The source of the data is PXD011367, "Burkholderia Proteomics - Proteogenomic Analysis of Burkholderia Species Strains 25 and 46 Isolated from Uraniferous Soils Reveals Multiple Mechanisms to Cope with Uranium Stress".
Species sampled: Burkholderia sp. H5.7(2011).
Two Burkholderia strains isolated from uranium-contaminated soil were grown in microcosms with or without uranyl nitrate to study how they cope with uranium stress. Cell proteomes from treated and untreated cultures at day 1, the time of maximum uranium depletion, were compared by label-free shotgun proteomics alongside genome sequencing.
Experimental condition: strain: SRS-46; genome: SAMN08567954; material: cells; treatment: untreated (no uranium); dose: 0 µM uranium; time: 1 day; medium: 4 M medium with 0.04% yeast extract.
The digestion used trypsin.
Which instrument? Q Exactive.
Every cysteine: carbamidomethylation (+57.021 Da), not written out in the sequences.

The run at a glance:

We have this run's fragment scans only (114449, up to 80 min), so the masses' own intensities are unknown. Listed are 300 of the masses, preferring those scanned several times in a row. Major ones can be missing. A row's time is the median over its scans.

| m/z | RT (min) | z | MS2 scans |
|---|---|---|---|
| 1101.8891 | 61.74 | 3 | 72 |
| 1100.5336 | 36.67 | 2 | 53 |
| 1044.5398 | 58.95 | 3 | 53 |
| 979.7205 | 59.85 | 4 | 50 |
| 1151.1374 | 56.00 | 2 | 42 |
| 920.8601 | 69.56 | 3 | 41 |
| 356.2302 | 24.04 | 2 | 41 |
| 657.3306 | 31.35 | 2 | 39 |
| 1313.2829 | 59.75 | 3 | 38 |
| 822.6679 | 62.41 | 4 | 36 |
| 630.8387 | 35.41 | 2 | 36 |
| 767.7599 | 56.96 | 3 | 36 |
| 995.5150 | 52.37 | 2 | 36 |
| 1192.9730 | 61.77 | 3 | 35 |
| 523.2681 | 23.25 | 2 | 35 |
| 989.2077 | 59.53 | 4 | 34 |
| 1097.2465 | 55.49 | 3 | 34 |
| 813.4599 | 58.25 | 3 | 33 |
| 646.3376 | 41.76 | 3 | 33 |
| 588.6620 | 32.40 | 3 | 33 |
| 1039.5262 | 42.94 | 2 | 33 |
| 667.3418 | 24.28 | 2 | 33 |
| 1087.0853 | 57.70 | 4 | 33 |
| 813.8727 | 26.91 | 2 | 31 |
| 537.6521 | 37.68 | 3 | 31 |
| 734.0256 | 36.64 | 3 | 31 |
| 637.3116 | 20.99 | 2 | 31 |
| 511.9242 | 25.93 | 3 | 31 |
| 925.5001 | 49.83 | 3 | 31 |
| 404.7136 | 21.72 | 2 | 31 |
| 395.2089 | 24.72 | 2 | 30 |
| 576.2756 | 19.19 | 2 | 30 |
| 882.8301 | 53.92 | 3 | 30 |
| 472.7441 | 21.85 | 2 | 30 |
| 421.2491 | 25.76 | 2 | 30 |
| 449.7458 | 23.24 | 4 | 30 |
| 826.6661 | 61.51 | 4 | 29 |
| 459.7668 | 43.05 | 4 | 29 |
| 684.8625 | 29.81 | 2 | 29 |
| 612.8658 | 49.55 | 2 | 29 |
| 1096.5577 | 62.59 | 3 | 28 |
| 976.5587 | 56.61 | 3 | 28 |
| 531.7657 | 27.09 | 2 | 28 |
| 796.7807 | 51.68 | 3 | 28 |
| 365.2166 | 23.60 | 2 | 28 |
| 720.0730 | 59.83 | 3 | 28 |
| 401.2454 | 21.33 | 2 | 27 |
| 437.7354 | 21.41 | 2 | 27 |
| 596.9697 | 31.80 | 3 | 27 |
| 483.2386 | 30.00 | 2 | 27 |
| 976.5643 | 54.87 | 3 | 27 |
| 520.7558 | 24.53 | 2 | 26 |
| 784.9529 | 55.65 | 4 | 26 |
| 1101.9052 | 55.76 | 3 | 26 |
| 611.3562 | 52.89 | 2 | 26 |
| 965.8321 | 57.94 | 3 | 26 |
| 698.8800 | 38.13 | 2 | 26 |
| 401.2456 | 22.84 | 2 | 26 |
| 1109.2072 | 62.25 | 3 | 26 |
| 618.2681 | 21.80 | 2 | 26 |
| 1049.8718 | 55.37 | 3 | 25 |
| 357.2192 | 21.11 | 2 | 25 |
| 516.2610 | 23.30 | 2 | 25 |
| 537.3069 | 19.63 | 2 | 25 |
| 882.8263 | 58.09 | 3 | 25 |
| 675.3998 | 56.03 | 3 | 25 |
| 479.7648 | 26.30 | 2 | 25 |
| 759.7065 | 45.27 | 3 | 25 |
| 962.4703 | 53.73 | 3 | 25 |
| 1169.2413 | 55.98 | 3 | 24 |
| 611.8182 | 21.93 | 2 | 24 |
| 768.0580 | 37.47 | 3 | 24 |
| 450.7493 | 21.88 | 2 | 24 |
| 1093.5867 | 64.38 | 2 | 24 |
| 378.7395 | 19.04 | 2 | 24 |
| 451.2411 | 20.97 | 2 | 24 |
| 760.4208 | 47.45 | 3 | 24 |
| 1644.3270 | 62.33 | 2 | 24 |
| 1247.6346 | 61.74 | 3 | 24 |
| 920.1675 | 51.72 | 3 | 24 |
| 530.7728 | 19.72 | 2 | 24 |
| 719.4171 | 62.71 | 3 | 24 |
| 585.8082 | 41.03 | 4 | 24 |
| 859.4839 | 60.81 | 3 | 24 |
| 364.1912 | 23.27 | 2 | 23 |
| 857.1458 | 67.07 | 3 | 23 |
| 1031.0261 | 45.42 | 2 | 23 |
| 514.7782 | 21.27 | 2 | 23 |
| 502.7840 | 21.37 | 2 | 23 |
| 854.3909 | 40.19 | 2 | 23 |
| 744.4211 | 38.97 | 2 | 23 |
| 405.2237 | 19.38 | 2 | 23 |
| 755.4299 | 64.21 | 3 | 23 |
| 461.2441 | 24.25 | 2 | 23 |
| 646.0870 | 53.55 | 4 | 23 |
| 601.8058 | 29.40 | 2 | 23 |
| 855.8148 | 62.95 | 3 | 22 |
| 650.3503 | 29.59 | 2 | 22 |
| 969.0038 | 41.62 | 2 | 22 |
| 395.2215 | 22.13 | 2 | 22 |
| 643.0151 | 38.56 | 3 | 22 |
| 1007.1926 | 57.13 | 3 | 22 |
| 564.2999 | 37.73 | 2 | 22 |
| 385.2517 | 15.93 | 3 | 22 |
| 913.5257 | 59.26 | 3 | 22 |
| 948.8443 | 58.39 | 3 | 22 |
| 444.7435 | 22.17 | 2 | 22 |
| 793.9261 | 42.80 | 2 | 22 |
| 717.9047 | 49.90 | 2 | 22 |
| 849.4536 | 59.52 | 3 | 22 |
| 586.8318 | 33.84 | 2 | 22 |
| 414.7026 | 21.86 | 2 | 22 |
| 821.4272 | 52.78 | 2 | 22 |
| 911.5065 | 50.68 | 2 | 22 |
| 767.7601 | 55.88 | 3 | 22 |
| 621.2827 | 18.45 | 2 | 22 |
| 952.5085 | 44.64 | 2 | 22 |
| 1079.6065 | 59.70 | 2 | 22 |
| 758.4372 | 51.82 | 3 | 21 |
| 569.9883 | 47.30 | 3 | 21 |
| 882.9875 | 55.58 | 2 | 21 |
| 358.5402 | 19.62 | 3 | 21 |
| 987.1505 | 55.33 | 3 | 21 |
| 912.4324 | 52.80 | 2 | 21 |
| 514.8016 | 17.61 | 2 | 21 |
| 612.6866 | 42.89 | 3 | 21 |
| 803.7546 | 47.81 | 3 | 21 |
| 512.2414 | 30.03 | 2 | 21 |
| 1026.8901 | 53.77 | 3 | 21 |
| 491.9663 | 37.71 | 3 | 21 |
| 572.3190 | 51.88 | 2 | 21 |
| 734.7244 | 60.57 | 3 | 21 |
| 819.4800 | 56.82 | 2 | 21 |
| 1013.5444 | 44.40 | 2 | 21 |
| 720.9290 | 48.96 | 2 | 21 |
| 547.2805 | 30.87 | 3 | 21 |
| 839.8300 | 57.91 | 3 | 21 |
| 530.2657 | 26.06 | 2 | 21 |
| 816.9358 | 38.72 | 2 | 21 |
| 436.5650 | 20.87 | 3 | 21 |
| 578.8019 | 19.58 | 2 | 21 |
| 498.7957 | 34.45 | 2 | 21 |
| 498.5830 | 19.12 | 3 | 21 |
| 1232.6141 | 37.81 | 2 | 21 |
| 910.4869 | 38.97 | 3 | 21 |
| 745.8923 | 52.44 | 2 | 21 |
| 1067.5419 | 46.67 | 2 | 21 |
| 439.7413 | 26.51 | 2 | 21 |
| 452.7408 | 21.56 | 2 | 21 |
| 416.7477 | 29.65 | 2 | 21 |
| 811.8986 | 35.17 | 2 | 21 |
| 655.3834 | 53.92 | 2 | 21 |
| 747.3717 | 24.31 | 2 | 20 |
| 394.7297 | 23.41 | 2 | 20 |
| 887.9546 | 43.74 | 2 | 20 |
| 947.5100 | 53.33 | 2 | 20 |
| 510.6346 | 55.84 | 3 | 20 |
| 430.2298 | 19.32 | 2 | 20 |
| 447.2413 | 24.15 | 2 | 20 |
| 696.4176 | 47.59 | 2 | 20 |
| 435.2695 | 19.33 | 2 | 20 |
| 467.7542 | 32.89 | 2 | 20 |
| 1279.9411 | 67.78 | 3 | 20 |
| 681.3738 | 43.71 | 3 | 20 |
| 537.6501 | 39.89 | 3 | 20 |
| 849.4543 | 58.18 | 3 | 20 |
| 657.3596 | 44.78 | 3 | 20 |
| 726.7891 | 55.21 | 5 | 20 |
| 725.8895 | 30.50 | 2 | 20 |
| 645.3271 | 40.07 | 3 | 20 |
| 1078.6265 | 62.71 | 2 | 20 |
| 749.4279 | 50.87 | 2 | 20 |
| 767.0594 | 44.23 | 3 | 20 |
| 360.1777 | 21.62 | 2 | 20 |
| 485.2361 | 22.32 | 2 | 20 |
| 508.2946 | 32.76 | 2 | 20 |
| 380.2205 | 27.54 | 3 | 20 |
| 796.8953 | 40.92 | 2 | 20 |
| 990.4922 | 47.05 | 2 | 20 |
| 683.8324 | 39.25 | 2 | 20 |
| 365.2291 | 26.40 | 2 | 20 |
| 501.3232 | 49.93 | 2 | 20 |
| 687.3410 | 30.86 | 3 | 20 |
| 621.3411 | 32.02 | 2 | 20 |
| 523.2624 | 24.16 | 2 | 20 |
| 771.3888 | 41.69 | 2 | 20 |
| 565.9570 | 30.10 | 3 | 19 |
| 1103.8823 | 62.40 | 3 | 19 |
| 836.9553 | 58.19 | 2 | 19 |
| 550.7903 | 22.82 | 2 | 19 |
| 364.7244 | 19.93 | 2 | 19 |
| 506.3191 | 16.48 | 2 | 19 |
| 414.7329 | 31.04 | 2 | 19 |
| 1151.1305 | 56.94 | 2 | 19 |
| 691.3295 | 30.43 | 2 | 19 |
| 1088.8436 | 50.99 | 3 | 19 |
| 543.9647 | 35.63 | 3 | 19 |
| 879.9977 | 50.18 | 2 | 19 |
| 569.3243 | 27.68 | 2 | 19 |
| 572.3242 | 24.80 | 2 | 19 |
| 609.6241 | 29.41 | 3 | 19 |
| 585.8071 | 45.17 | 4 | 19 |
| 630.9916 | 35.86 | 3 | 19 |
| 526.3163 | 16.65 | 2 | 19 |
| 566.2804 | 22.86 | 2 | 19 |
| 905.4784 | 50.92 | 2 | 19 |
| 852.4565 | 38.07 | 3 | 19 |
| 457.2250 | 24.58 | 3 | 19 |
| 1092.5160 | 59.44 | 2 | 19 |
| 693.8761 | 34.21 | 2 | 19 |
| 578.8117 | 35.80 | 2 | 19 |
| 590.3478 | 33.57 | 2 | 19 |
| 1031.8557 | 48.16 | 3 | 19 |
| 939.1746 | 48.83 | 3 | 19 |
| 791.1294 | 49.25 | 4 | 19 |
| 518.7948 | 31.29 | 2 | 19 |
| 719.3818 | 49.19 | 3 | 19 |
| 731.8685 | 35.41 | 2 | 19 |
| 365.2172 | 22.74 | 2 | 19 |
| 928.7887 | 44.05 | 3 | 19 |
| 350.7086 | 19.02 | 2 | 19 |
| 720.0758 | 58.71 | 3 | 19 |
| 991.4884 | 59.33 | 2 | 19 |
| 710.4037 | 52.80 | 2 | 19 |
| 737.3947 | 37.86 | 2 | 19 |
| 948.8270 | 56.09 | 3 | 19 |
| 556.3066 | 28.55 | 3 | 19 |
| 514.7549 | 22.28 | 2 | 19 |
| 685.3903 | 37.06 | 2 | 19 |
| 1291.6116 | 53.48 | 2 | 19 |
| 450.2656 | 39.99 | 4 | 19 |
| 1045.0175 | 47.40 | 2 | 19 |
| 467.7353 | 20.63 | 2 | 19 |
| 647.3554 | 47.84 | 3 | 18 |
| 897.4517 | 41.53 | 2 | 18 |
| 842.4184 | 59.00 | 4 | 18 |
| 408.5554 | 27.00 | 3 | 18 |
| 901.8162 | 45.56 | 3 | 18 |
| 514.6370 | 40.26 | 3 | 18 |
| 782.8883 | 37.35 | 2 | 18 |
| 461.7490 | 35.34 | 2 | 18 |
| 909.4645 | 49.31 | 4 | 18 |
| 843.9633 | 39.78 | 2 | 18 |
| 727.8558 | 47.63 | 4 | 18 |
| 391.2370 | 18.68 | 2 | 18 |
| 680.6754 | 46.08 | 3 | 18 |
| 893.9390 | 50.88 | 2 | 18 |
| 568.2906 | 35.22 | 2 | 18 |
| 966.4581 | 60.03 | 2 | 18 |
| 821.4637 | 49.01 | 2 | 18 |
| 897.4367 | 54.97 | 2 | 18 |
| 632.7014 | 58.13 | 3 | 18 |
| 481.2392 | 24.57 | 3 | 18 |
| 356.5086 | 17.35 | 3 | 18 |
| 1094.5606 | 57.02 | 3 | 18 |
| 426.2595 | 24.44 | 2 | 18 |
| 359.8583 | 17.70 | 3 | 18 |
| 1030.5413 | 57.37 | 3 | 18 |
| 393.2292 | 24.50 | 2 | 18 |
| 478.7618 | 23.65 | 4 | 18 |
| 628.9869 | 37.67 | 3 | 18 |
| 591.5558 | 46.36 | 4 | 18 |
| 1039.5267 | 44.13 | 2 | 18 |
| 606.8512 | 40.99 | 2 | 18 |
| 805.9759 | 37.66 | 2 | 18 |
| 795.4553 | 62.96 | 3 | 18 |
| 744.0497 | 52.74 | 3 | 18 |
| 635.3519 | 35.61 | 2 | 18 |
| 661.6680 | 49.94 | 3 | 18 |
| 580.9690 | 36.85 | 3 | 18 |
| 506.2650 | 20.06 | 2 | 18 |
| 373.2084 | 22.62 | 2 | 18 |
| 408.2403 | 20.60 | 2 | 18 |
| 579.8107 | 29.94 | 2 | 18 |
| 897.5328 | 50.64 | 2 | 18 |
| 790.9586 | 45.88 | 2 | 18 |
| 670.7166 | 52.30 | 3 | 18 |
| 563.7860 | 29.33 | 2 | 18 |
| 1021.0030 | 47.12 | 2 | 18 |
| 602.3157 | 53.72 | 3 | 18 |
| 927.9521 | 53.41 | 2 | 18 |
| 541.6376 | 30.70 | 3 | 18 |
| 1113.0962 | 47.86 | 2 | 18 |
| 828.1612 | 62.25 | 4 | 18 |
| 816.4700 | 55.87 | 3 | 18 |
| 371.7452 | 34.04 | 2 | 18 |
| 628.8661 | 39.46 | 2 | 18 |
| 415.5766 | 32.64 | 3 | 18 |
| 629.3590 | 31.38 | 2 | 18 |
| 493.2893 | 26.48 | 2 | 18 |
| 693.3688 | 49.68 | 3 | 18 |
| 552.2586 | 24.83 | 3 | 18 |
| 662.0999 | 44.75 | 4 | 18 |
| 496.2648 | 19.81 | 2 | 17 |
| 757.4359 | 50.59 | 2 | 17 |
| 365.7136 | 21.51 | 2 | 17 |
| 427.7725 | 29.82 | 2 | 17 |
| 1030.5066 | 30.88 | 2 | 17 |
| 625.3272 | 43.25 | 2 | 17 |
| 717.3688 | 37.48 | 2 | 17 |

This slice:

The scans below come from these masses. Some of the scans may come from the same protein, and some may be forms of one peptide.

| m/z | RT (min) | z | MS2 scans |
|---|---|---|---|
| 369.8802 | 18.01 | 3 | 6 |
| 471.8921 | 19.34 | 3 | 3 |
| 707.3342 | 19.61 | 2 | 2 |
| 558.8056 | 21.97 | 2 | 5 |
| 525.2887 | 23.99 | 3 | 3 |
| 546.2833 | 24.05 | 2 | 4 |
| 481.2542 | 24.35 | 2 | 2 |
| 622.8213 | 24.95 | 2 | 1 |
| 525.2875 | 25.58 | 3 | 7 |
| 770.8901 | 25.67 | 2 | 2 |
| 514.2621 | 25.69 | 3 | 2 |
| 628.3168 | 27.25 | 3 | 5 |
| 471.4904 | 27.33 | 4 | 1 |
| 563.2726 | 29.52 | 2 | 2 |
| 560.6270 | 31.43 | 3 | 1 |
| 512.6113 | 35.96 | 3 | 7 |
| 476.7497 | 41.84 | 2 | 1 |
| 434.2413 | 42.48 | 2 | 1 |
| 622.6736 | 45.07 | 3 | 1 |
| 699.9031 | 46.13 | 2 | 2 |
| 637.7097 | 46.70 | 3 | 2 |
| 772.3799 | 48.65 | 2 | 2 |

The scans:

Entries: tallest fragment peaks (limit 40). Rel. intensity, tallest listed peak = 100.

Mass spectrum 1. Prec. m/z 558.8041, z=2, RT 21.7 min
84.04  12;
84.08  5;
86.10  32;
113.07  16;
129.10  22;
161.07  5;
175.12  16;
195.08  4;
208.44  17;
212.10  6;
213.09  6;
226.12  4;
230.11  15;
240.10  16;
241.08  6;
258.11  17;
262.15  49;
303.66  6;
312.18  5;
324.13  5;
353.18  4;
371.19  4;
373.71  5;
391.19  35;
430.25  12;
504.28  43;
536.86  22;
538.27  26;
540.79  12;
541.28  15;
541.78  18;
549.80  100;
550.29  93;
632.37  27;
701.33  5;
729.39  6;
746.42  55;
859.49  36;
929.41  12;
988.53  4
Peaks accounted for: [(84.04, "E-H2O immonium"), (84.08, "K-NH3 immonium"), (86.10, "L/I immonium"), (175.12, "y1"), (230.11, "a2"), (240.10, "b2-H2O"), (241.08, "b2-NH3"), (258.11, "b2"), (262.15, "y2"), (353.18, "b3-H2O"), (371.19, "b3"), (373.71, "y6(2+)"), (391.19, "y3"), (430.25, "y7(2+)"), (504.28, "y4"), (549.80, "prec-H2O(2+)"), (550.29, "prec-NH3(2+)"), (632.37, "y5"), (729.39, "y6-NH3"), (746.42, "y6"), (859.49, "y7"), (988.53, "y8")]
Possible peptides:
#1 QEINKIESR [high, 99%]
From: Ribonuclease E (rne, A0AAU8UBB9, Burkholderia ubonensis)

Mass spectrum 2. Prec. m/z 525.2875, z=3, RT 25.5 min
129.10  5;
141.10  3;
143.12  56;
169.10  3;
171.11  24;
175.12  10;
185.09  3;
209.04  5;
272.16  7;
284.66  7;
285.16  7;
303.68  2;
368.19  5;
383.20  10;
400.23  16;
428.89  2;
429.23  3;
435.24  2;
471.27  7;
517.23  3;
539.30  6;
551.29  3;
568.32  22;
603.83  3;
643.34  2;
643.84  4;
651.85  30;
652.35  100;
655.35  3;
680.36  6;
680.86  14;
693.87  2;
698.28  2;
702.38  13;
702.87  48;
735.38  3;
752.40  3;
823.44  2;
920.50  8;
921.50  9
Peaks accounted for: [(141.10, "PA-CO internal"), (143.12, "a2"), (169.10, "PA internal"), (171.11, "b2"), (175.12, "y1"), (185.09, "PS internal"), (272.16, "b3"), (284.66, "y5(2+)"), (285.16, "y2-H2O"), (368.19, "y7-NH3(2+)"), (383.20, "y3-NH3"), (400.23, "y3"), (471.27, "y4"), (551.29, "y5-NH3"), (568.32, "y5"), (643.34, "y12-NH3(2+)"), (651.85, "y12(2+)"), (655.35, "y6"), (693.87, "y13-NH3(2+)"), (702.38, "y13(2+)"), (735.38, "y7-NH3"), (752.40, "y7"), (823.44, "y8"), (920.50, "y9"), (921.50, "y9+i")]
Possible peptides:
#1 GITPERPAPSPAPQR [high, 99%]
From: Ribonuclease E (rne, A0AAU8UBB9, Burkholderia ubonensis)

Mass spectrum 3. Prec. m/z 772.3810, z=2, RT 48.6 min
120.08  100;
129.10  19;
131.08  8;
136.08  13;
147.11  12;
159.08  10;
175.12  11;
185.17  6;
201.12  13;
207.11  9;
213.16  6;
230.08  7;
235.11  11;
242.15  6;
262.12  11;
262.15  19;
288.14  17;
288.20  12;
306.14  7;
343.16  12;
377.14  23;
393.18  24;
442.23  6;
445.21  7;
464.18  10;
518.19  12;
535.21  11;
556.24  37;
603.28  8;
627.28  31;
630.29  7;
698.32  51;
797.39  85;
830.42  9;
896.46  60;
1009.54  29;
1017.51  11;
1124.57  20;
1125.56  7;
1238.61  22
Peaks accounted for: [(120.08, "F immonium"), (129.10, "y1-H2O"), (131.08, "a2"), (136.08, "Y immonium"), (147.11, "y1"), (159.08, "b2"), (185.17, "LV-CO internal"), (207.11, "SF-CO internal"), (213.16, "LV internal"), (230.08, "ND internal"), (235.11, "SF internal"), (242.15, "VAA internal"), (262.12, "FN internal"), (288.14, "b3-H2O"), (306.14, "b3"), (343.16, "NDL internal"), (377.14, "FND internal"), (393.18, "y3"), (442.23, "NDLV internal"), (464.18, "SFND internal"), (518.19, "b5-NH3"), (535.21, "b5"), (556.24, "y4"), (627.28, "y5"), (630.29, "b6-H2O"), (698.32, "y6"), (797.39, "y7"), (896.46, "y8"), (1009.54, "y9"), (1124.57, "y10"), (1238.61, "y11")]
Possible peptides:
#1 ASFNDLVVAAYMDK [high, 99%]
From: Type VI secretion system (hcp-6, A0A081VBE3, Burkholderia cepacia)

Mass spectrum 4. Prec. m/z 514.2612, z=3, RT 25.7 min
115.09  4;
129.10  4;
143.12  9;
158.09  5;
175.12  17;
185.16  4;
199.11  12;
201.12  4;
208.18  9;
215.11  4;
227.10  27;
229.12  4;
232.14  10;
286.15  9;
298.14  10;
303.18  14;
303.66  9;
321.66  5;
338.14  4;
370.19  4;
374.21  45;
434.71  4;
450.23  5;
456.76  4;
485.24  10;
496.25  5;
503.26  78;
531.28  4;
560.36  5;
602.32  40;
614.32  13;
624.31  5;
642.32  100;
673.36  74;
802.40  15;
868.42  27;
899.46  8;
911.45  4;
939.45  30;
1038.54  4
Peaks accounted for: [(158.09, "y1-NH3"), (175.12, "y1"), (199.11, "PE-CO internal"), (201.12, "VE-CO internal"), (215.11, "y2-NH3"), (227.10, "PE internal"), (229.12, "VE internal"), (232.14, "y2"), (286.15, "b2"), (298.14, "PEA internal"), (303.18, "y3"), (321.66, "b5(2+)"), (370.19, "b6(2+)"), (374.21, "y4"), (434.71, "b7(2+)"), (450.23, "y9(2+)"), (485.24, "y5-H2O"), (496.25, "b4-H2O"), (503.26, "y5"), (602.32, "y6"), (614.32, "a5"), (624.31, "b5-H2O"), (642.32, "b5"), (673.36, "y7"), (802.40, "y8"), (868.42, "b7"), (899.46, "y9"), (939.45, "b8")]
Possible peptides:
#1 ERVEQPEAVEAAGR [high, 99%]
From: Ribonuclease E (rne, A0AAU8UBB9, Burkholderia ubonensis)

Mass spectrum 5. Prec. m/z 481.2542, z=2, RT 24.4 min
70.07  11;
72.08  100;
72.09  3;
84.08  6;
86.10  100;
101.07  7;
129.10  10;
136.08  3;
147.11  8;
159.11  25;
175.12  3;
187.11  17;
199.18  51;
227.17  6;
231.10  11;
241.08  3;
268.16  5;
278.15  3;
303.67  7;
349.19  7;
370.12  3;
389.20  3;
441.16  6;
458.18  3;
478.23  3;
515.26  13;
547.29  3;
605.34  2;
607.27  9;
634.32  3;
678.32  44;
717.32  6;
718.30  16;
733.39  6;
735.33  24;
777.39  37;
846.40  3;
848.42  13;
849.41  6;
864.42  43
Peaks accounted for: [(84.08, "K-NH3 immonium"), (86.10, "L/I immonium"), (101.07, "Q immonium"), (129.10, "y1-H2O"), (147.11, "y1"), (199.18, "a2"), (227.17, "b2"), (278.15, "y2"), (349.19, "y3"), (458.18, "QEEA internal"), (478.23, "y4"), (607.27, "y5"), (717.32, "y6-H2O"), (718.30, "y6-NH3"), (735.33, "y6"), (848.42, "y7")]
Possible peptides:
#1 IIQEEAMK [high, 99%]
From: Ribonuclease E (rne, A0AAU8UBB9, Burkholderia ubonensis)
Apparently also in the isolation window: VSVYRQPD (2+, m/z 482.25): b2 187.11, y2 231.10, y4 515.26, b5 605.34, y5 678.32, b6 733.39, y6 777.39, y7 864.42

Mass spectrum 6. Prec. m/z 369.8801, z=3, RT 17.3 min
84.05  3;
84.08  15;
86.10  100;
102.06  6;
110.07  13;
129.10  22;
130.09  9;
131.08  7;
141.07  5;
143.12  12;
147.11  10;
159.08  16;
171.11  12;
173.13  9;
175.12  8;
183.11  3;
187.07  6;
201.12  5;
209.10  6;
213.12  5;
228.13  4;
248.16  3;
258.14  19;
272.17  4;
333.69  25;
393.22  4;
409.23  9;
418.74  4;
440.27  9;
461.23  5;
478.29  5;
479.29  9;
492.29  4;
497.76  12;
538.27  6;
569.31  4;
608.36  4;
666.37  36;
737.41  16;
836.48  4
Peaks accounted for: [(84.05, "E-H2O immonium"), (84.08, "K-NH3 immonium"), (86.10, "L/I immonium"), (102.06, "E immonium"), (110.07, "H immonium"), (129.10, "y1-H2O"), (130.09, "y1-NH3"), (131.08, "SA-CO internal"), (141.07, "SA-H2O internal"), (143.12, "AV-CO internal"), (147.11, "y1"), (159.08, "SA internal"), (171.11, "AV internal"), (173.13, "a2"), (183.11, "b2-H2O"), (201.12, "b2"), (258.14, "SAV internal"), (333.69, "y5(2+)"), (418.74, "y7(2+)"), (440.27, "y3"), (569.31, "y4"), (666.37, "y5"), (737.41, "y6"), (836.48, "y7")]
Possible peptides:
#1 ISAVAPEHRK [high, 99%]
From: Phosphogluconate dehydratase (edd, A0A1R1JG52, Burkholderia ubonensis)

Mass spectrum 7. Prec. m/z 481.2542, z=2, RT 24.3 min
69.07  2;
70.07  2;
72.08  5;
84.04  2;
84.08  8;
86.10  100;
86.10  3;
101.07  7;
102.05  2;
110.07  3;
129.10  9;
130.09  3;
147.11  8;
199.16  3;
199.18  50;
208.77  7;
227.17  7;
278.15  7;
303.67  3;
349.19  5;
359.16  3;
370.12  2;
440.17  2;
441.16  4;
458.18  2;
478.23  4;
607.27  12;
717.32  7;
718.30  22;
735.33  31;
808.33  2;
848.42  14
The same precursor as scan 5 and at about the same time. Recurring here: that scan's b2, y1, y2, y3, y4, y5, y6 and y7.
Peaks accounted for: [(84.04, "E-H2O immonium"), (84.08, "K-NH3 immonium"), (86.10, "L/I immonium"), (101.07, "Q immonium"), (102.05, "E immonium"), (129.10, "y1-H2O"), (130.09, "y1-NH3"), (147.11, "y1"), (199.18, "a2"), (227.17, "b2"), (278.15, "y2"), (349.19, "y3"), (359.16, "y6-H2O(2+)"), (458.18, "QEEA internal"), (478.23, "y4"), (607.27, "y5"), (717.32, "y6-H2O"), (718.30, "y6-NH3"), (735.33, "y6"), (848.42, "y7")]
Possible peptides:
#1 IIQEEAMK [high, 99%]
From: Ribonuclease E (rne, A0AAU8UBB9, Burkholderia ubonensis)

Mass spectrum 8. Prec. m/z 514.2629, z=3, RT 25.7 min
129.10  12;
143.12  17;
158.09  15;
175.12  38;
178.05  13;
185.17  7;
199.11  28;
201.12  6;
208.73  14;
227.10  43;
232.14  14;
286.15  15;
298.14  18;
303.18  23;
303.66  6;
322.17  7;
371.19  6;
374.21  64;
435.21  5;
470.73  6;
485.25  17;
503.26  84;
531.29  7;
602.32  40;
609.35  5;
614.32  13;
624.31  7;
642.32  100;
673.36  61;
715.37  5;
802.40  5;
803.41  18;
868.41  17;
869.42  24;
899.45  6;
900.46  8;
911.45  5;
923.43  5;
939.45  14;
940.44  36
Same precursor as scan 4 and at about the same time. Shared peaks include that scan's y2, y3, y4, y5, y6, y7, y8 and y9.
Peaks accounted for: [(158.09, "y1-NH3"), (175.12, "y1"), (199.11, "PE-CO internal"), (227.10, "PE internal"), (232.14, "y2"), (286.15, "b2"), (298.14, "PEA internal"), (303.18, "y3"), (371.19, "AVEA internal"), (374.21, "y4"), (485.25, "y5-H2O"), (503.26, "y5"), (602.32, "y6"), (614.32, "a5"), (624.31, "b5-H2O"), (642.32, "b5"), (673.36, "y7"), (802.40, "y8"), (868.41, "b7"), (899.45, "y9"), (911.45, "a8"), (939.45, "b8")]
Possible peptides:
#1 ERVEQPEAVEAAGR [high, 99%]
From: Ribonuclease E (rne, A0AAU8UBB9, Burkholderia ubonensis)

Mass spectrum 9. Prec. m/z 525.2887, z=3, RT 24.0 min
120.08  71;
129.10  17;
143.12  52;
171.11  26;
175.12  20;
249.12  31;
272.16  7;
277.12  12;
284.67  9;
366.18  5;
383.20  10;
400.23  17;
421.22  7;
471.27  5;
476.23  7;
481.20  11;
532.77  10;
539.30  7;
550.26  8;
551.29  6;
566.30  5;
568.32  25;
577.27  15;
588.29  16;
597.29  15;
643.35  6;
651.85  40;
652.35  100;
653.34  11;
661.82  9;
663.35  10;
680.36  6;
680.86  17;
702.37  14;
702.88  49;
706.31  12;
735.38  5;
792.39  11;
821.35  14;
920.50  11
Same precursor as scan 2, but 2 min earlier. Shared peaks include scan 2's y1, y3, y4, y5, y5(2+), y9, y12(2+) and y13(2+).
Peaks accounted for: [(143.12, "a2"), (171.11, "b2"), (175.12, "y1"), (272.16, "b3"), (284.67, "y5(2+)"), (383.20, "y3-NH3"), (400.23, "y3"), (471.27, "y4"), (551.29, "y5-NH3"), (568.32, "y5"), (651.85, "y12(2+)"), (702.37, "y13(2+)"), (735.38, "y7-NH3"), (920.50, "y9")]
Possible peptides:
#1 GITPERPAPSPAPQR [high, 99%]
From: Ribonuclease E (rne, A0AAU8UBB9, Burkholderia ubonensis)

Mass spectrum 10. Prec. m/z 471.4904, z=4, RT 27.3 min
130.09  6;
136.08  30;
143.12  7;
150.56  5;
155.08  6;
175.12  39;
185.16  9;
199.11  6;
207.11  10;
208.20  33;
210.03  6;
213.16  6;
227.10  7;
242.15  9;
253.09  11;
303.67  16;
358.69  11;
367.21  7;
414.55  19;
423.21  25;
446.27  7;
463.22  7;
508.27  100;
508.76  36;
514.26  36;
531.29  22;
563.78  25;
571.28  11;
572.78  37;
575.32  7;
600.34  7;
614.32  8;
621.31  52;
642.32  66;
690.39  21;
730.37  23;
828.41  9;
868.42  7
Relative to scan 8, the neutral mass is about 342.17 Da heavier. Shared peaks include that scan's b5, b7 and y1.
Peaks accounted for: [(175.12, "y1"), (199.11, "PE-CO internal"), (227.10, "PE internal"), (358.69, "y7(2+)"), (367.21, "b3-H2O"), (414.55, "y12(3+)"), (423.21, "y8(2+)"), (508.27, "y10(2+)"), (514.26, "b4"), (563.78, "y11-H2O(2+)"), (572.78, "y11(2+)"), (614.32, "a5"), (621.31, "y12(2+)"), (642.32, "b5"), (868.42, "b7")]
Possible peptides:
#1 ERVEQPEAVEAAGRGER [fairly high, 90%]
From: Ribonuclease E (rne, A0AAU8UBB9, Burkholderia ubonensis)

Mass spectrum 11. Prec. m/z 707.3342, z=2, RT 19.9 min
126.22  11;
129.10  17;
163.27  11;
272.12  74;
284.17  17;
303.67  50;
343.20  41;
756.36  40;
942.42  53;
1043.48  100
Peaks accounted for: [(129.10, "y1-H2O"), (272.12, "b3"), (284.17, "y2"), (756.36, "y7"), (942.42, "y9"), (1043.48, "y10")]
Possible peptides:
#1 VDGVTGESADAQHK [fairly high, 90%]
From: Type VI secretion system (hcp-6, A0A081VBE3, Burkholderia cepacia)

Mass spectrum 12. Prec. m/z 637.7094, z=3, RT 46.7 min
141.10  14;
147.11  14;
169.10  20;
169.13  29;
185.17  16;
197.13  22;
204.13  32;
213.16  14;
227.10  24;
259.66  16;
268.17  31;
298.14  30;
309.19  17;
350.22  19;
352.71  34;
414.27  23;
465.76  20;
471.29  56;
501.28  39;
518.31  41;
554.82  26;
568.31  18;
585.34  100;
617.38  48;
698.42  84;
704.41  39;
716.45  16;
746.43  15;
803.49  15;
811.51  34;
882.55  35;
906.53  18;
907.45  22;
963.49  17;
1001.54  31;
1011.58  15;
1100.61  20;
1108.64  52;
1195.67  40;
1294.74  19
Peaks accounted for: [(141.10, "PA-CO internal"), (147.11, "y1"), (169.10, "PA internal"), (169.13, "a2"), (185.17, "VI-CO internal"), (197.13, "b2"), (204.13, "y2"), (213.16, "VI internal"), (227.10, "PE internal"), (268.17, "b3"), (298.14, "PEA internal"), (309.19, "b6(2+)"), (350.22, "VIH internal"), (414.27, "y4"), (471.29, "y5"), (518.31, "PAVIH internal"), (554.82, "y11(2+)"), (568.31, "y6-NH3"), (585.34, "y6"), (617.38, "b6"), (698.42, "y7"), (716.45, "b7"), (803.49, "b8"), (811.51, "y8"), (882.55, "y9"), (906.53, "y18(2+)"), (1011.58, "y10"), (1100.61, "b11"), (1108.64, "y11"), (1195.67, "y12"), (1294.74, "y13")]
Possible peptides:
#1 VPAVIHVSPEALLNGPLGK [high, 99%]
From: Phosphogluconate dehydratase (edd, A0A1R1JG52, Burkholderia ubonensis)

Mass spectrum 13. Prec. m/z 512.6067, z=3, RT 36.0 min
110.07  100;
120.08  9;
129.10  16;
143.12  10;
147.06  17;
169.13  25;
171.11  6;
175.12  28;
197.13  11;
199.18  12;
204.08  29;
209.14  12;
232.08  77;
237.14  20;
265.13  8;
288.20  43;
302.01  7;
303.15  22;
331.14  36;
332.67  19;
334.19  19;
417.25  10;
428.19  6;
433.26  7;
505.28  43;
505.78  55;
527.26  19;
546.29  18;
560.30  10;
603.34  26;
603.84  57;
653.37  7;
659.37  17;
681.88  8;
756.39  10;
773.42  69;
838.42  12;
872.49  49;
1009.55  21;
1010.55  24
Peaks accounted for: [(110.07, "H immonium"), (129.10, "y1-H2O"), (332.67, "b7(2+)"), (428.19, "b5"), (505.28, "y11(2+)"), (505.78, "y11(2+)+i"), (527.26, "b6"), (756.39, "y9-NH3"), (773.42, "y9"), (872.49, "y10"), (1009.55, "y11"), (1010.55, "y11+i")]
Possible peptides:
#1 MPAGAVHVTTAGPAGAK [fairly high, 90%]
From: Cupin domain protein (DM43_4114, A0AA88Z3R5, Burkholderia cepacia)

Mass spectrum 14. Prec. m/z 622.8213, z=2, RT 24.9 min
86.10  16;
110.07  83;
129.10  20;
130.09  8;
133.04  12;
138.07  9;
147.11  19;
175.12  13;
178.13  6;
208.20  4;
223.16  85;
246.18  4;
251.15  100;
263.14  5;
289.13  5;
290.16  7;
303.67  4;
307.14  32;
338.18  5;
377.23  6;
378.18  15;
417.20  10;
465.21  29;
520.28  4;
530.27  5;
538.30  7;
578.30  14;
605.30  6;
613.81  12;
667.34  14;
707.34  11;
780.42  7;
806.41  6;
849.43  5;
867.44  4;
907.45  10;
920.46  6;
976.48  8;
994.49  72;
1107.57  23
Peaks accounted for: -
Possible peptides: unknown

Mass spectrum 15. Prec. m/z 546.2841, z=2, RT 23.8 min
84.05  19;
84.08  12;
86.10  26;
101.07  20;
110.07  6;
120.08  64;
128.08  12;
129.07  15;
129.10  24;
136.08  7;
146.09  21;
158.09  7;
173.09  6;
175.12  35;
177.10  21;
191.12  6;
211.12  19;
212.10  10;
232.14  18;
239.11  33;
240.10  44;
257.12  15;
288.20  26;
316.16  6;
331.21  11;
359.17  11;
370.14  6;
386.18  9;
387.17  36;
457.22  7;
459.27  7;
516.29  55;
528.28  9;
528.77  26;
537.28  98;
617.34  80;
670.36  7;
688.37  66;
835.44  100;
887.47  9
Peaks accounted for: [(84.05, "Q-NH3 immonium"), (101.07, "a1"), (120.08, "F immonium"), (158.09, "y1-NH3"), (173.09, "AT internal"), (175.12, "y1"), (232.14, "y2"), (239.11, "b2-H2O"), (240.10, "b2-NH3"), (257.12, "b2"), (331.21, "y3"), (386.18, "b3-H2O"), (387.17, "b3-NH3"), (457.22, "b4-H2O"), (459.27, "y4"), (516.29, "y5"), (537.28, "prec-H2O(2+)"), (617.34, "y6"), (670.36, "y7-H2O"), (688.37, "y7"), (835.44, "y8")]
Possible peptides:
#1 QQFATGQVGR [high, 99%]
From: Phosphogluconate dehydratase (edd, A0A1R1JG52, Burkholderia ubonensis)

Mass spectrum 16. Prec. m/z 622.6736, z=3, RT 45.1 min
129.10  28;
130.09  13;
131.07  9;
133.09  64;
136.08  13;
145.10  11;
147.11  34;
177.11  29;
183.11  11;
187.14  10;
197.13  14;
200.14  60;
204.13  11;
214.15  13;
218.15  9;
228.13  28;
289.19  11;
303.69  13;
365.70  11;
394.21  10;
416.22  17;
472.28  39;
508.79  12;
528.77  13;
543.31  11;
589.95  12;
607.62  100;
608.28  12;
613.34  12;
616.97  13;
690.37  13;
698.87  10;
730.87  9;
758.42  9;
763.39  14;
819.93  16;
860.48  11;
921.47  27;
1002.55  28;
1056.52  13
Peaks accounted for: [(129.10, "y1-H2O"), (130.09, "y1-NH3"), (147.11, "y1"), (200.14, "a2"), (204.13, "y2"), (228.13, "b2"), (528.77, "y10(2+)"), (698.87, "y14(2+)"), (763.39, "y15(2+)"), (819.93, "y16(2+)"), (1056.52, "y10")]
Possible peptides:
#1 NLLEGGLLHEDVTTVAGK [fairly high, 90%]
From: Phosphogluconate dehydratase (edd, A0A1R1JG52, Burkholderia ubonensis)
Apparently also in the isolation window: QIAAGIFAPLDK (2+, m/z 622.36): y4 472.28, y5 543.31, y6 690.37, y8 860.48, y10 1002.55

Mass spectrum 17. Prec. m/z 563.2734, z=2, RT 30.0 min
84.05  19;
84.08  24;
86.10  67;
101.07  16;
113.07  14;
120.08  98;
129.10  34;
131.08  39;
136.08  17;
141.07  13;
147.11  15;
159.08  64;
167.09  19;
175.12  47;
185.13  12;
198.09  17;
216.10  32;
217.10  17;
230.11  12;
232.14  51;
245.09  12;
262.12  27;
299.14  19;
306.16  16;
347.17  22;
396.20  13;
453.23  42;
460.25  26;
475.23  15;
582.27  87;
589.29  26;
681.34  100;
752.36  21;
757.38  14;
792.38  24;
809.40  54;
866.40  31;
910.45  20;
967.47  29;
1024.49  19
Peaks accounted for: [(84.05, "E-H2O immonium"), (101.07, "Q immonium"), (120.08, "F immonium"), (131.08, "a2"), (141.07, "b2-H2O"), (159.08, "b2"), (175.12, "y1"), (198.09, "b3-H2O"), (216.10, "b3"), (230.11, "TQ internal"), (299.14, "b4-H2O"), (306.16, "y2"), (396.20, "y6-H2O(2+)"), (453.23, "y3"), (475.23, "y8-H2O(2+)"), (582.27, "y4"), (681.34, "y5"), (792.38, "y6-NH3"), (809.40, "y6"), (910.45, "y7"), (967.47, "y8"), (1024.49, "y9")]
Possible peptides:
#1 TGGTQVEFMR [high, 99%]
From: Type VI secretion system (hcp-6, A0A081VBE3, Burkholderia cepacia)

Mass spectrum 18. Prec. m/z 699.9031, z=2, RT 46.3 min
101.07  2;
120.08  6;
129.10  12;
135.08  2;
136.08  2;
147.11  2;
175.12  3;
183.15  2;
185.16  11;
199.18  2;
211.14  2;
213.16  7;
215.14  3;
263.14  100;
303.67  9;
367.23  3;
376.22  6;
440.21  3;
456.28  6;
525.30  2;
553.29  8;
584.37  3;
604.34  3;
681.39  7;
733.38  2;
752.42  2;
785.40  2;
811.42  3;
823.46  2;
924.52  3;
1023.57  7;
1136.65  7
Peaks accounted for: [(129.10, "y1-H2O"), (136.08, "Y immonium"), (147.11, "y1"), (185.16, "VL-CO internal"), (213.16, "VL internal"), (263.14, "b2"), (376.22, "b3"), (1023.57, "y9"), (1136.65, "y10")]
Possible peptides:
#1 YVLAHLDELVVK [fairly high, 90%]
From: Circularly permuted ATP-grasp type 2 domain-containing protein (C5615_16230, A0A2S8ITG8, Burkholderia cepacia)

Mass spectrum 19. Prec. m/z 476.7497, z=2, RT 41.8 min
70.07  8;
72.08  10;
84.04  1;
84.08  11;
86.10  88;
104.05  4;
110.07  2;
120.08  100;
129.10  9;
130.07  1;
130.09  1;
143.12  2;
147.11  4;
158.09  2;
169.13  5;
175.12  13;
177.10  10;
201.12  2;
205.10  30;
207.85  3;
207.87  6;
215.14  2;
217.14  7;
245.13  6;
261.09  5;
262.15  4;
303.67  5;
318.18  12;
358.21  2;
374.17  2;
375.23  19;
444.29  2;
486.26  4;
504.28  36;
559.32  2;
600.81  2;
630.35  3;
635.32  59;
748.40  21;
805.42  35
Peaks accounted for: [(84.04, "E-H2O immonium"), (86.10, "L/I immonium"), (104.05, "M immonium"), (120.08, "F immonium"), (158.09, "y1-NH3"), (175.12, "y1"), (177.10, "a2"), (201.12, "LS internal"), (205.10, "b2"), (245.13, "y2-NH3"), (261.09, "ME internal"), (262.15, "y2"), (318.18, "b3"), (358.21, "y3-NH3"), (374.17, "LME internal"), (375.23, "y3"), (486.26, "y4-H2O"), (504.28, "y4"), (635.32, "y5"), (748.40, "y6"), (805.42, "y7")]
Possible peptides:
#1 FGLMELSR [high, 99%]
From: Ribonuclease E (rne, A0AAU8UBB9, Burkholderia ubonensis)

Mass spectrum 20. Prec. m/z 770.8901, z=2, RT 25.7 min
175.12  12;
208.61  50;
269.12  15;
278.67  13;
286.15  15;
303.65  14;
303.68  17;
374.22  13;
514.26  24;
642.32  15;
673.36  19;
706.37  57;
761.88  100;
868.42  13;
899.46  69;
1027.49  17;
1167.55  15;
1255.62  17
Same neutral mass as scan 8, in a different charge state and at about the same time. Shared peaks include that scan's b2, b5, b7, y1, y4, y7 and y9.
Peaks accounted for: [(175.12, "y1"), (269.12, "b2-NH3"), (286.15, "b2"), (374.22, "y4"), (514.26, "b4"), (642.32, "b5"), (673.36, "y7"), (706.37, "y13(2+)"), (761.88, "prec-H2O(2+)"), (868.42, "b7"), (899.46, "y9"), (1167.55, "b10"), (1255.62, "y12")]
Possible peptides:
#1 ERVEQPEAVEAAGR [high, 99%]
From: Ribonuclease E (rne, A0AAU8UBB9, Burkholderia ubonensis)

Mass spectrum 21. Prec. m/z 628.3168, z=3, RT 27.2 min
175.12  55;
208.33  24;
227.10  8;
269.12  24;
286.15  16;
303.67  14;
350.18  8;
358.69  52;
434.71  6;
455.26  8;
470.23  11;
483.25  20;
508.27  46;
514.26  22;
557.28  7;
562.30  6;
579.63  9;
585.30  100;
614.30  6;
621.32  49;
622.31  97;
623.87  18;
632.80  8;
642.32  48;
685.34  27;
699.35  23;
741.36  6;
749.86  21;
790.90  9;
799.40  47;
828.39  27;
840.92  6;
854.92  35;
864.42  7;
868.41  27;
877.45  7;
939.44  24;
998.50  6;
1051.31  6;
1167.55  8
Same neutral mass as scan 10, at another charge and at about the same time. The peaks in common include that scan's b4, b5, b7, y1, y7(2+), y10(2+) and y12(2+).
Peaks accounted for: [(175.12, "y1"), (227.10, "PE internal"), (269.12, "b2-NH3"), (286.15, "b2"), (350.18, "y7-NH3(2+)"), (358.69, "y7(2+)"), (434.71, "b7(2+)"), (470.23, "b8(2+)"), (508.27, "y10(2+)"), (514.26, "b4"), (557.28, "y5-NH3"), (585.30, "y16(3+)"), (621.32, "y12(2+)"), (622.31, "prec-H2O(3+)"), (642.32, "b5"), (685.34, "y13(2+)"), (699.35, "y7-NH3"), (749.86, "y14(2+)"), (799.40, "y15(2+)"), (828.39, "y8-NH3"), (854.92, "b16(2+)"), (868.41, "b7"), (877.45, "y16(2+)"), (939.44, "b8"), (998.50, "y10-NH3"), (1167.55, "b10")]
Possible peptides:
#1 ERVEQPEAVEAAGRGER [high, 99%]
From: Ribonuclease E (rne, A0AAU8UBB9, Burkholderia ubonensis)

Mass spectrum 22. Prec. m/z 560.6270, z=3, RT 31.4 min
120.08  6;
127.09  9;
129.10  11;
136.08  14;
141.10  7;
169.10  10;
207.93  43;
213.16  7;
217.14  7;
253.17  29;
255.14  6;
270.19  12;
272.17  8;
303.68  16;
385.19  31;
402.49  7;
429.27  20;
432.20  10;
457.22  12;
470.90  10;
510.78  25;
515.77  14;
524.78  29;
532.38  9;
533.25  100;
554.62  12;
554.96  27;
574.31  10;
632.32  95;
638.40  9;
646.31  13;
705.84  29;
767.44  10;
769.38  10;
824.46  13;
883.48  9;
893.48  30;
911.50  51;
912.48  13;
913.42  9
Peaks accounted for: [(127.09, "b2-NH3(2+)"), (141.10, "PA-CO internal"), (169.10, "PA internal"), (253.17, "b2-NH3"), (255.14, "y2-NH3"), (270.19, "b2"), (272.17, "y2"), (385.19, "y6(2+)"), (432.20, "y3"), (457.22, "y8(2+)"), (470.90, "y13(3+)"), (515.77, "b10-H2O(2+)"), (524.78, "b10(2+)"), (533.25, "y4"), (554.62, "prec-H2O(3+)"), (574.31, "b11(2+)"), (632.32, "y5"), (638.40, "b6"), (705.84, "y13(2+)"), (767.44, "b7"), (769.38, "y6"), (824.46, "b8"), (893.48, "b9-H2O"), (913.42, "y8")]
Possible peptides:
#1 LRPALSEGSHVTCPR [high, 99%]
From: Ribonuclease E (rne, A0AAU8UBB9, Burkholderia ubonensis)

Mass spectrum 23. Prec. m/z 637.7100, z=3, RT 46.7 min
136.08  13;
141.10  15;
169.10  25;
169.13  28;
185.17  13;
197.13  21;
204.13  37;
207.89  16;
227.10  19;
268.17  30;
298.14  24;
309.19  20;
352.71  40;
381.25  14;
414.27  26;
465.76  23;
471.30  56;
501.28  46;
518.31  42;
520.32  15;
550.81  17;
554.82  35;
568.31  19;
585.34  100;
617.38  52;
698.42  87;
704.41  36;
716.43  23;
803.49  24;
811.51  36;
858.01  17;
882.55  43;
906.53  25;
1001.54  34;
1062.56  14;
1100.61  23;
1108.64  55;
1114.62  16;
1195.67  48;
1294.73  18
Same precursor as scan 12 and at about the same time. The peaks in common include scan 12's y7, y8, y9, y11, y11(2+), y12, y13 and y18(2+).
Peaks accounted for: [(141.10, "PA-CO internal"), (169.10, "PA internal"), (169.13, "a2"), (197.13, "b2"), (204.13, "y2"), (227.10, "PE internal"), (268.17, "b3"), (298.14, "PEA internal"), (309.19, "b6(2+)"), (381.25, "PAVI internal"), (414.27, "y4"), (471.30, "y5"), (518.31, "PAVIH internal"), (550.81, "b11(2+)"), (554.82, "y11(2+)"), (568.31, "y6-NH3"), (585.34, "y6"), (617.38, "b6"), (698.42, "y7"), (803.49, "b8"), (811.51, "y8"), (858.01, "y17(2+)"), (882.55, "y9"), (906.53, "y18(2+)"), (1100.61, "b11"), (1108.64, "y11"), (1195.67, "y12"), (1294.73, "y13")]
Possible peptides:
#1 VPAVIHVSPEALLNGPLGK [high, 99%]
From: Phosphogluconate dehydratase (edd, A0A1R1JG52, Burkholderia ubonensis)

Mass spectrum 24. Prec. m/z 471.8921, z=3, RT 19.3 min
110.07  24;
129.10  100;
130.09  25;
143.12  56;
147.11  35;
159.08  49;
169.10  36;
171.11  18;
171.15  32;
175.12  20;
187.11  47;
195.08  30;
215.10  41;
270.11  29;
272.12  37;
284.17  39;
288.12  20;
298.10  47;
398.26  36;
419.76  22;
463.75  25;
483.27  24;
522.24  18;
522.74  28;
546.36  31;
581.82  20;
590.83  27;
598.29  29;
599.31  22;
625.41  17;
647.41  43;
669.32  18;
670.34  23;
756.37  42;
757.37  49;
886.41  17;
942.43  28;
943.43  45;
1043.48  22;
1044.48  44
Same neutral mass as scan 11, in a different charge state. The peaks in common include scan 11's b3, y2, y7, y9 and y10.
Peaks accounted for: [(110.07, "H immonium"), (129.10, "y1-H2O"), (130.09, "y1-NH3"), (147.11, "y1"), (187.11, "a2"), (215.10, "b2"), (270.11, "TGE-H2O internal"), (272.12, "b3"), (284.17, "y2"), (288.12, "TGE internal"), (483.27, "y4"), (522.24, "y10(2+)"), (598.29, "y5"), (669.32, "y6"), (756.37, "y7"), (942.43, "y9"), (1043.48, "y10")]
Possible peptides:
#1 VDGVTGESADAQHK [high, 99%]
From: Type VI secretion system (hcp-6, A0A081VBE3, Burkholderia cepacia)

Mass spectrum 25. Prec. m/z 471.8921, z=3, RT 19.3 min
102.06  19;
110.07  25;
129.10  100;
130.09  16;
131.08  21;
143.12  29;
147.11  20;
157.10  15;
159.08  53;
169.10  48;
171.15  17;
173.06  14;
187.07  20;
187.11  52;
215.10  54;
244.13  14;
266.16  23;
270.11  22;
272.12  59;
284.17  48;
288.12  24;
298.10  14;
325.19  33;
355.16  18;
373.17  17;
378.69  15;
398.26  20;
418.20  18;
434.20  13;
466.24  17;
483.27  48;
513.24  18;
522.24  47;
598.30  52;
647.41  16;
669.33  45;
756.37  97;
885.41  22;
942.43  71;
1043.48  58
Same precursor as scan 24 and at about the same time. Shared peaks include scan 24's y2, y4, y5, y6, y7, y9, y10 and y10(2+).
Peaks accounted for: [(102.06, "E immonium"), (110.07, "H immonium"), (129.10, "y1-H2O"), (130.09, "y1-NH3"), (131.08, "TG-CO internal"), (147.11, "y1"), (157.10, "GV internal"), (159.08, "TG internal"), (173.06, "DG internal"), (187.07, "GE internal"), (187.11, "a2"), (215.10, "b2"), (244.13, "a3"), (266.16, "y2-H2O"), (270.11, "TGE-H2O internal"), (272.12, "b3"), (284.17, "y2"), (288.12, "TGE internal"), (373.17, "DGVT internal"), (378.69, "y7(2+)"), (434.20, "y8-H2O(2+)"), (466.24, "y4-NH3"), (483.27, "y4"), (513.24, "y10-H2O(2+)"), (522.24, "y10(2+)"), (598.30, "y5"), (669.33, "y6"), (756.37, "y7"), (885.41, "y8"), (942.43, "y9"), (1043.48, "y10")]
Possible peptides:
#1 VDGVTGESADAQHK [high, 99%]
From: Type VI secretion system (hcp-6, A0A081VBE3, Burkholderia cepacia)

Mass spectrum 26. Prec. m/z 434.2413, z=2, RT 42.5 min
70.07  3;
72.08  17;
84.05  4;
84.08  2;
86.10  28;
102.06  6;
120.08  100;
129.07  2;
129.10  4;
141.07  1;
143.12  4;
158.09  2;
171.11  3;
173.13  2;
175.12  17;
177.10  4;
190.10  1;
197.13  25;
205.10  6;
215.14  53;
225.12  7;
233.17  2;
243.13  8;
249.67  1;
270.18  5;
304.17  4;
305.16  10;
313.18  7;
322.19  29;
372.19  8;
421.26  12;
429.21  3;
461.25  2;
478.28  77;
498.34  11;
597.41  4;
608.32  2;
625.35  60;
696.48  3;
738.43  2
Peaks accounted for: [(72.08, "V immonium"), (84.05, "E-H2O immonium"), (86.10, "L/I immonium"), (102.06, "a1"), (120.08, "F immonium"), (158.09, "y1-NH3"), (175.12, "y1"), (177.10, "FG-CO internal"), (205.10, "FG internal"), (215.14, "a2"), (225.12, "b2-H2O"), (243.13, "b2"), (304.17, "FGV internal"), (305.16, "y2-NH3"), (313.18, "y5(2+)"), (322.19, "y2"), (372.19, "b3-H2O"), (421.26, "y3"), (429.21, "b4-H2O"), (461.25, "y4-NH3"), (478.28, "y4"), (608.32, "y5-NH3"), (625.35, "y5"), (738.43, "y6")]
Possible peptides:
#1 ELFGVFR [high, 99%]
From: Phosphogluconate dehydratase (edd, A0A1R1JG52, Burkholderia ubonensis)

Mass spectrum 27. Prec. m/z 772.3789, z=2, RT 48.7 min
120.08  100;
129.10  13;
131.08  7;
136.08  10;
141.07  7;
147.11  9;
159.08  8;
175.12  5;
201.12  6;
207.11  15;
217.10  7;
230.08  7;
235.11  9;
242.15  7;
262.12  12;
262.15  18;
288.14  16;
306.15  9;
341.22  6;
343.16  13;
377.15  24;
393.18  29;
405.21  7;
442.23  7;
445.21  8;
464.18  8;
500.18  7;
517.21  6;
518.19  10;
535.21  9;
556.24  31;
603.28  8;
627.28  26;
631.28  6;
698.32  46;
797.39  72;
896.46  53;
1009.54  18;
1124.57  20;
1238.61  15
Same precursor as scan 3 and at about the same time. Recurring here: scan 3's y4, y5, y6, y7, y8, y9, y10 and y11.
Peaks accounted for: [(120.08, "F immonium"), (129.10, "y1-H2O"), (131.08, "a2"), (136.08, "Y immonium"), (141.07, "b2-H2O"), (147.11, "y1"), (159.08, "b2"), (207.11, "SF-CO internal"), (217.10, "SF-H2O internal"), (230.08, "ND internal"), (235.11, "SF internal"), (242.15, "VAA internal"), (262.12, "FN internal"), (288.14, "b3-H2O"), (306.15, "b3"), (341.22, "VVAA internal"), (343.16, "NDL internal"), (377.15, "FND internal"), (393.18, "y3"), (405.21, "VAAY internal"), (442.23, "NDLV internal"), (464.18, "SFND internal"), (517.21, "b5-H2O"), (518.19, "b5-NH3"), (535.21, "b5"), (556.24, "y4"), (627.28, "y5"), (698.32, "y6"), (797.39, "y7"), (896.46, "y8"), (1009.54, "y9"), (1124.57, "y10"), (1238.61, "y11")]
Possible peptides:
#1 ASFNDLVVAAYMDK [high, 99%]
From: Type VI secretion system (hcp-6, A0A081VBE3, Burkholderia cepacia)

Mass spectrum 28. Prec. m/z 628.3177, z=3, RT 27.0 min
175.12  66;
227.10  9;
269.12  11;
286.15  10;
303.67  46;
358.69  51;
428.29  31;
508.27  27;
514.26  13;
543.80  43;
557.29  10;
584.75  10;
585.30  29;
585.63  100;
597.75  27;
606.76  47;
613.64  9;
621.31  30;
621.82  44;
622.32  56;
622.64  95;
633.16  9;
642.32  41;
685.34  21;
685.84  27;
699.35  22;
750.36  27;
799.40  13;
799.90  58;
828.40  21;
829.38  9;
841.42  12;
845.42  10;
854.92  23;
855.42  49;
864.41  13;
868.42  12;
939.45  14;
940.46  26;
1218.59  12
The same neutral mass as scan 10, in a different charge state and at about the same time. The peaks in common include scan 10's b4, b5, b7, y1, y7(2+), y10(2+) and y12(2+).
Peaks accounted for: [(175.12, "y1"), (227.10, "PE internal"), (269.12, "b2-NH3"), (286.15, "b2"), (358.69, "y7(2+)"), (508.27, "y10(2+)"), (514.26, "b4"), (585.30, "y16(3+)"), (621.31, "y12(2+)"), (621.82, "y12(2+)+i"), (622.32, "prec-H2O(3+)"), (622.64, "prec-NH3(3+)"), (642.32, "b5"), (685.34, "y13(2+)"), (685.84, "y13(2+)+i"), (699.35, "y7-NH3"), (799.40, "y15(2+)"), (828.40, "y8-NH3"), (845.42, "y8"), (854.92, "b16(2+)"), (868.42, "b7"), (939.45, "b8")]
Possible peptides:
#1 ERVEQPEAVEAAGRGER [high, 99%]
From: Ribonuclease E (rne, A0AAU8UBB9, Burkholderia ubonensis)

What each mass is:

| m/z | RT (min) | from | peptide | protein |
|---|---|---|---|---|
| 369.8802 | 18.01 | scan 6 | ISAVAPEHRK | edd |
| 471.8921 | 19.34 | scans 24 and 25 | VDGVTGESADAQHK | hcp-6 |
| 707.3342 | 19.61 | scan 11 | VDGVTGESADAQHK | hcp-6 |
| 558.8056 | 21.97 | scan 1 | QEINKIESR | rne |
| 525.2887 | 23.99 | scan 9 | GITPERPAPSPAPQR | rne |
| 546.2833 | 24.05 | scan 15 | QQFATGQVGR | edd |
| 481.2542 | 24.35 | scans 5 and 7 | IIQEEAMK | rne |
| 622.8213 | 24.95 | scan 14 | no label | - |
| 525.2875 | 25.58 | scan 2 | GITPERPAPSPAPQR | rne |
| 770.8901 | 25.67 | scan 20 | ERVEQPEAVEAAGR | rne |
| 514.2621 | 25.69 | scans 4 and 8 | ERVEQPEAVEAAGR | rne |
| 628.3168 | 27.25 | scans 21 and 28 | ERVEQPEAVEAAGRGER | rne |
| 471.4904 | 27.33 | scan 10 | ERVEQPEAVEAAGRGER | rne |
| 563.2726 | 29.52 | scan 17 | TGGTQVEFMR | hcp-6 |
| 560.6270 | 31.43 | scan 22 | LRPALSEGSHVTCPR | rne |
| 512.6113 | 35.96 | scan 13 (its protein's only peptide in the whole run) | MPAGAVHVTTAGPAGAK | Cupin domain protein (A0AA88Z3R5) (rests on one peptide) |
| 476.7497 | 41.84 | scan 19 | FGLMELSR | rne |
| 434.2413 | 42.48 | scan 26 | ELFGVFR | edd |
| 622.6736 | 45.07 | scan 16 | NLLEGGLLHEDVTTVAGK | edd |
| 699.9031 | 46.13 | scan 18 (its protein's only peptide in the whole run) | YVLAHLDELVVK | Circularly permuted ATP-grasp type 2 domain-containing protein (A0A2S8ITG8) (rests on one peptide) |
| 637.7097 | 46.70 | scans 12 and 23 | VPAVIHVSPEALLNGPLGK | edd |
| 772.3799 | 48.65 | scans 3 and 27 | ASFNDLVVAAYMDK | hcp-6 |

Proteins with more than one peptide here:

- Scans 1, 2, 4, 5, 7, 8, 9, 10, 19, 20, 21, 22 and 28: 7 peptides of Ribonuclease E (rne, A0AAU8UBB9, Burkholderia ubonensis). These scans cover residues 382-389, 392-406, 426-433, 457-465, 535-549 and 715-731 of its 1047 residues.
- Scans 3, 11, 17, 24, 25 and 27: 3 peptides of Type VI secretion system (hcp-6, A0A081VBE3, Burkholderia cepacia). These scans cover residues 9-22, 51-64 and 89-98 of its 163 residues.
- Scans 6, 12, 15, 16, 23 and 26: 5 peptides of Phosphogluconate dehydratase (edd, A0A1R1JG52, Burkholderia ubonensis). These scans cover residues 198-207, 362-379, 437-446, 522-540 and 586-592 of its 618 residues.